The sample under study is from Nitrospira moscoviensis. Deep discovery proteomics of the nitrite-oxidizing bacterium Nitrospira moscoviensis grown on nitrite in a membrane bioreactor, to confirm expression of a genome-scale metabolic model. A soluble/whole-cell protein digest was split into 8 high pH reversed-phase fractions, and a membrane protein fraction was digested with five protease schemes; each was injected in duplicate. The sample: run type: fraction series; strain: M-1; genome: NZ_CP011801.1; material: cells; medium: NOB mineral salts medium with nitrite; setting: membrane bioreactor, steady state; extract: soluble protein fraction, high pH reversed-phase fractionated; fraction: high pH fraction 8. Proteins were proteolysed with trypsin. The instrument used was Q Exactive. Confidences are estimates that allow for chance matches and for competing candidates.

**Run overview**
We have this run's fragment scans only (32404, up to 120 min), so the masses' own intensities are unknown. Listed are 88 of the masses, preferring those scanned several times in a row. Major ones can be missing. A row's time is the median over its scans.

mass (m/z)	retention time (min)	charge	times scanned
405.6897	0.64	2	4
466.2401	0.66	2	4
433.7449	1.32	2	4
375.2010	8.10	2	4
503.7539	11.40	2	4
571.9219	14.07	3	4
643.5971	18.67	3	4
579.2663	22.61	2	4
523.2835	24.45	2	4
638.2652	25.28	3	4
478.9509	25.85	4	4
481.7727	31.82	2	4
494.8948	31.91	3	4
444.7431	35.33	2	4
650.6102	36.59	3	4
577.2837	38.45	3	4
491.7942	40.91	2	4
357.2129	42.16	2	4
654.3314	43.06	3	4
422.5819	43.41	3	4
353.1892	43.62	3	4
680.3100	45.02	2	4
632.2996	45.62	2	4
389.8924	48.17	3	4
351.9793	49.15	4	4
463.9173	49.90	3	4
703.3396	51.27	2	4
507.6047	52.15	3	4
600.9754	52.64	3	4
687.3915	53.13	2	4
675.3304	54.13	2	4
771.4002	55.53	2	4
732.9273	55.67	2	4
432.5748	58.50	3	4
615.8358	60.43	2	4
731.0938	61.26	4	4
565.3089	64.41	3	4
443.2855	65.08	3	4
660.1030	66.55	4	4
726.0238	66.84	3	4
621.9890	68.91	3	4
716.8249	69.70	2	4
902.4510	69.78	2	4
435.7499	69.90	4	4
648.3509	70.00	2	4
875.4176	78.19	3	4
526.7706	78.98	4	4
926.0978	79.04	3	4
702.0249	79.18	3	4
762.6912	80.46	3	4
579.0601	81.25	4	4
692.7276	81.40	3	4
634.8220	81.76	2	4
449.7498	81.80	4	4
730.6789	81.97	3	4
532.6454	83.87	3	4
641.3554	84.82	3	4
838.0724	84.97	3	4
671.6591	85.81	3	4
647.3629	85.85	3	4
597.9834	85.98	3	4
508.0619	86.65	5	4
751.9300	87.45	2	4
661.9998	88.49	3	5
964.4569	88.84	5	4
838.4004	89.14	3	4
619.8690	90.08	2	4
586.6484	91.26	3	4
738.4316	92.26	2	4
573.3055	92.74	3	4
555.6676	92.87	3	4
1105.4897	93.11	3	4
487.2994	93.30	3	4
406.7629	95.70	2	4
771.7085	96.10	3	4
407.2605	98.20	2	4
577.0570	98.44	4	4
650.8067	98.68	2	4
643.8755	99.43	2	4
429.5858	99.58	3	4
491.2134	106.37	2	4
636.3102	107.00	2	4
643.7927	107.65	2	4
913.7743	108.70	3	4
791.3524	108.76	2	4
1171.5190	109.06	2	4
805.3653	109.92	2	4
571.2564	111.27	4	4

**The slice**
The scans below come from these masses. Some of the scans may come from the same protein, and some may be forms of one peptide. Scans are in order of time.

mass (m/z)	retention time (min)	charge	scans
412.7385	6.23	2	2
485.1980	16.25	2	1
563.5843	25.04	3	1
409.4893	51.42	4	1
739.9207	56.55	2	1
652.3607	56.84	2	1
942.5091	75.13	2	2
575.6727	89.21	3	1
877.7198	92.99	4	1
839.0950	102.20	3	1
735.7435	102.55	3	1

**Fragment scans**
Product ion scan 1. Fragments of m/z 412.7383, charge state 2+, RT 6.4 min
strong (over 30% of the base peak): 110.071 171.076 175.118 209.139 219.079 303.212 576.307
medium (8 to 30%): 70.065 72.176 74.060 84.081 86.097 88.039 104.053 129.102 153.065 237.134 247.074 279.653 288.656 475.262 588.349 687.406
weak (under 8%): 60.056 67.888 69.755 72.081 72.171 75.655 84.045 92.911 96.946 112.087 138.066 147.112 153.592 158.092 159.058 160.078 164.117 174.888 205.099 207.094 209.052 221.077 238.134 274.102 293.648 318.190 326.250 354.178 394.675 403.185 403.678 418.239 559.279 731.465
Ranked matches:
#1 HVVNSLR (confidence 90%)
Protein: 4-hydroxy-3-methylbut-2-enyl diphosphate reductase (ispH, A0A0K2G964)
Peak assignments: y1 175.118, y5 588.349, y6 687.406, b2 237.134, y1-NH3 158.092, b3-H2O 318.190, a2 209.139, imm V 72.081, imm L/I 86.097, imm H 110.071, imm R-NH3 112.087

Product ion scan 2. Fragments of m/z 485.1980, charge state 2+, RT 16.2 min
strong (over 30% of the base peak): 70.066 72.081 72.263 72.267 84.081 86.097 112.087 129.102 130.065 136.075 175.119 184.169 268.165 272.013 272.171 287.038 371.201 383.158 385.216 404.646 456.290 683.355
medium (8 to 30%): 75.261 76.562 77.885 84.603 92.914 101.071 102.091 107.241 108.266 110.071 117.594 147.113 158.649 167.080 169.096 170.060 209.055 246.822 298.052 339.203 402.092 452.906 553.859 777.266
Ranked matches: unidentified

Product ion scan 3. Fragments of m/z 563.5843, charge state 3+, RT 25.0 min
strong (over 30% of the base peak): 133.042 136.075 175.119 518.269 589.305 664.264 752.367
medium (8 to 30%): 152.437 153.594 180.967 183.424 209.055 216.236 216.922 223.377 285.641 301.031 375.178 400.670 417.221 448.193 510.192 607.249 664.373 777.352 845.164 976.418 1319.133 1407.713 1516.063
Ranked matches:
#1 GPHQEDIC[+57.0215]YATQNR (confidence 99%)
Protein: 4-hydroxy-3-methylbut-2-enyl diphosphate reductase (ispH, A0A0K2G964)
Peak assignments: y1 175.119, y3 417.221, y4 518.269, y5 589.305, y6 752.367, b6 664.264, b7 777.352, y7-NH3^2+ 448.193, internal-HQED 510.192, internal-PHQED 607.249, imm C(cam) 133.042, imm Y 136.075

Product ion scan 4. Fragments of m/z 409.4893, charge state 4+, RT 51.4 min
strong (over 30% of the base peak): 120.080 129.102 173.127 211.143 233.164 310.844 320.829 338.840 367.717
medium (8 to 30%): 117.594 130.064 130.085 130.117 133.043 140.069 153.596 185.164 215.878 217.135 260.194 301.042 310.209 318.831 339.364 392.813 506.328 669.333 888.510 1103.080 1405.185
Ranked matches:
#1 RLHVIDATC[+57.0215]PLVIK (confidence 90%)
Protein: 4-hydroxy-3-methylbut-2-enyl diphosphate reductase (ispH, A0A0K2G964)
Peak assignments: y2 260.194, b4 506.328, b5^2+ 310.209, b6^2+ 367.717, y1-H2O 129.102, y1-NH3 130.085, b8-H2O 888.510, imm C(cam) 133.043

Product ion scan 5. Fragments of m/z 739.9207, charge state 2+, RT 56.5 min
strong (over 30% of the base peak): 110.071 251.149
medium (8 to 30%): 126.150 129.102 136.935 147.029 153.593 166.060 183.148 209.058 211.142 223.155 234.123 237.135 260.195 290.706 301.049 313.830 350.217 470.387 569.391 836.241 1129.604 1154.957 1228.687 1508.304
Ranked matches:
#1 LHVIDATC[+57.0215]PLVIK (confidence 90%)
Protein: 4-hydroxy-3-methylbut-2-enyl diphosphate reductase (ispH, A0A0K2G964)
Peak assignments: y2 260.195, y11 1228.687, b2 251.149, b3 350.217, y1-H2O 129.102, a2 223.155, internal-PL-CO 183.148, internal-PL 211.142, internal-HV 237.135, imm H 110.071

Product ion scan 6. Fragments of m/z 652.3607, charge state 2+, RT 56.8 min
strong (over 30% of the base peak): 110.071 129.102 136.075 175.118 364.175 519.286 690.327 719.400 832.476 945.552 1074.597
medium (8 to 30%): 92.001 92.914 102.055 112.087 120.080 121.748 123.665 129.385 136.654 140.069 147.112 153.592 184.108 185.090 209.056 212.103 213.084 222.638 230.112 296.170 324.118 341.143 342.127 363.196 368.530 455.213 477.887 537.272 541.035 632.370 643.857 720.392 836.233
Ranked matches:
#1 QTELLSLGVSTR (confidence 99%)
Protein: AAA+ ATPase domain-containing protein (NITMOv2_0260, A0A0K2G752)
Peak assignments: y1 175.118, y3 363.196, y5 519.286, y6 632.370, y7 719.400, y8 832.476, b2 230.112, b2-H2O 212.103, b2-NH3 213.084, b3-H2O 341.143, b3-NH3 342.127, b4-NH3 455.213, imm E 102.055, imm R-NH3 112.087

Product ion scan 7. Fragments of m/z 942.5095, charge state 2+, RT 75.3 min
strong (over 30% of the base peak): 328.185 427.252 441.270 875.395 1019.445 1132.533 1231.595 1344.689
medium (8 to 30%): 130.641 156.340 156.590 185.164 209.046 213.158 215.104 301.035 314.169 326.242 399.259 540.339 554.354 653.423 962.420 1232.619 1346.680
Ranked matches:
#1 LVDVILVIGSPNSSNSNR (confidence 99%)
Protein: 4-hydroxy-3-methylbut-2-enyl diphosphate reductase (ispH, A0A0K2G964)
Peak assignments: y8 875.395, y9 962.420, y10 1019.445, y11 1132.533, y12 1231.595, y13 1344.689, b2 213.158, b3 328.185, b4 427.252, b5 540.339, b6 653.423, a2 185.164, a4 399.259, internal-VD 215.104, internal-VDV 314.169, internal-VIL 326.242, internal-DVIL 441.270

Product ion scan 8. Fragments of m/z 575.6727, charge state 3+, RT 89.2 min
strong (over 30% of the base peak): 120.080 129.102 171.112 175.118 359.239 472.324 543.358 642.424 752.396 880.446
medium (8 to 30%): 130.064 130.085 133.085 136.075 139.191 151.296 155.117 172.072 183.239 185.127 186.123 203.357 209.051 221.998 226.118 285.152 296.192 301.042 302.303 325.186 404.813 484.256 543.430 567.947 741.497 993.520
Ranked matches:
#1 GKPQVIEMTVVALLAR (confidence 90%)
Protein: AAA+ ATPase domain-containing protein (NITMOv2_0260, A0A0K2G752)
Peak assignments: y1 175.118, y3 359.239, y4 472.324, y5 543.358, y6 642.424, y7 741.497, b2 186.123, b3-H2O^2+ 133.085, b9-NH3^2+ 484.256, internal-PQV 325.186

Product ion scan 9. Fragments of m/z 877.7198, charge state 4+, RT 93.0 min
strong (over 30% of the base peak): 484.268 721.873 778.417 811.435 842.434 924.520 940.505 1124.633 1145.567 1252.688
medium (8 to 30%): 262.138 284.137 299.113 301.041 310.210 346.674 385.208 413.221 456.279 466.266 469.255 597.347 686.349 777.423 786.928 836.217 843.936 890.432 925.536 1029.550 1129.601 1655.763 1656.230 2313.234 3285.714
Ranked matches:
#1 VLDRPQGLHPAEELQPVLAAQDVLDLQAQVDK selected as M+2 (confidence 60%)
#2 none of these (confidence 40%)
Protein: AAA+ ATPase domain-containing protein (NITMOv2_0260, A0A0K2G752), if the peptide is right
Peak assignments: y2 262.138, y9 1029.550, y12^2+ 686.349, b13^2+ 721.873, b14^2+ 778.417, b15^2+ 842.434, b17^2+ 940.505, b4-H2O 466.266, internal-PVL 310.210

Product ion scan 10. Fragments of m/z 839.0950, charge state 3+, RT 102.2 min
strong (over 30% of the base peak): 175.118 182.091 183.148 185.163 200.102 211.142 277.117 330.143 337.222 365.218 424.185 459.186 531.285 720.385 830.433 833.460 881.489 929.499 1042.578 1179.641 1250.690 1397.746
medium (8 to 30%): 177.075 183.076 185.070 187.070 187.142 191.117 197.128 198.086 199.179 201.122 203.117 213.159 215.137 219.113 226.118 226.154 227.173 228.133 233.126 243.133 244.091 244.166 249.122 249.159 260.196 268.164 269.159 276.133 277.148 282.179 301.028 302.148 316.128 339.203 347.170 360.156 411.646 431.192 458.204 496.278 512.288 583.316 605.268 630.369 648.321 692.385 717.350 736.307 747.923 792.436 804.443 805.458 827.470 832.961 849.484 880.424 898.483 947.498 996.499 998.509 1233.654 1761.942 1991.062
Ranked matches:
#1 QAFEFMPGPIFAHIVLADEINR (confidence 99%)
Protein: AAA+ ATPase domain-containing protein (NITMOv2_0260, A0A0K2G752)
Peak assignments: y1 175.118, y4 531.285, y6 717.350, y7 830.433, y8 929.499, y9 1042.578, y10 1179.641, y11 1250.690, y12 1397.746, y14^2+ 804.443, y15^2+ 832.961, y16 1761.942, y16^2+ 881.489, b2 200.102, b3 347.170, y11-NH3 1233.654, b2-H2O 182.091, b2-NH3 183.076, b3-NH3 330.143, b4-H2O 458.204, b4-NH3 459.186, b5-H2O 605.268, b6-H2O 736.307, internal-PI-CO 183.148, internal-IV-CO 185.163, internal-AD 187.070, internal-AF-CO 191.117, internal-PI 211.142, internal-IV 213.159, internal-EI-CO 215.137, internal-AF 219.113, internal-IN 228.133, internal-EI 243.133, internal-FE-CO 249.122, internal-GPI 268.164, internal-FE 277.117, internal-PGPI 365.218, internal-FEF 424.185, internal-PGPIF 512.288, internal-PGPIFA 583.316

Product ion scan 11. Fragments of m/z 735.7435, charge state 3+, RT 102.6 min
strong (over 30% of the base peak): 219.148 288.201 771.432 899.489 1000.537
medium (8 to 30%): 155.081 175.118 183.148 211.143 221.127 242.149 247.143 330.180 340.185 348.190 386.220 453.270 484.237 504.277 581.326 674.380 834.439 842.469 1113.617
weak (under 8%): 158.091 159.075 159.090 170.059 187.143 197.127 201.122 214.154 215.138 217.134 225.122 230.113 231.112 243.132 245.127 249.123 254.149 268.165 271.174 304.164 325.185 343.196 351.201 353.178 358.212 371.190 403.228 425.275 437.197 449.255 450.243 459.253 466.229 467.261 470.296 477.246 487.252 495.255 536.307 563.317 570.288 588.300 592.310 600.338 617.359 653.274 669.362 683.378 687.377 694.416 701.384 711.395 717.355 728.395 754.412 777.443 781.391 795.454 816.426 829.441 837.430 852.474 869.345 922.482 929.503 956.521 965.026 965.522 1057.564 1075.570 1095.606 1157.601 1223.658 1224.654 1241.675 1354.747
Ranked matches: no peptide assigned

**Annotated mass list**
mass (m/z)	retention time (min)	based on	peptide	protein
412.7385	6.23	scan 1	HVVNSLR	ispH
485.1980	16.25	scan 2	unassigned	-
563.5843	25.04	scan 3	GPHQEDIC[+57.0215]YATQNR	ispH
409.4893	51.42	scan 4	RLHVIDATC[+57.0215]PLVIK	ispH
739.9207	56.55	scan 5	LHVIDATC[+57.0215]PLVIK	ispH
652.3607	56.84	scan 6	QTELLSLGVSTR	AAA+ ATPase domain-containing protein (A0A0K2G752)
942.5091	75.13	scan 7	LVDVILVIGSPNSSNSNR	ispH
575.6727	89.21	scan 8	GKPQVIEMTVVALLAR	AAA+ ATPase domain-containing protein (A0A0K2G752)
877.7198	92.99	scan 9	VLDRPQGLHPAEELQPVLAAQDVLDLQAQVDK selected as M+2 (uncertain)	AAA+ ATPase domain-containing protein (A0A0K2G752), if the peptide is right
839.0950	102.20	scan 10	QAFEFMPGPIFAHIVLADEINR	AAA+ ATPase domain-containing protein (A0A0K2G752)
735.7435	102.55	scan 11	unassigned	-

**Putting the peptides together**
- Scans 1, 3, 4, 5 and 7: 5 peptides of 4-hydroxy-3-methylbut-2-enyl diphosphate reductase (ispH, A0A0K2G964). These scans cover residues 44-50, 88-101, 187-200 and 210-227 of its 313 residues.
- Scans 6, 8 and 10: 3 peptides of AAA+ ATPase domain-containing protein (NITMOv2_0260, A0A0K2G752). These scans cover residues 20-35, 88-109 and 233-244 of its 313 residues. Scan 9 may belong here too.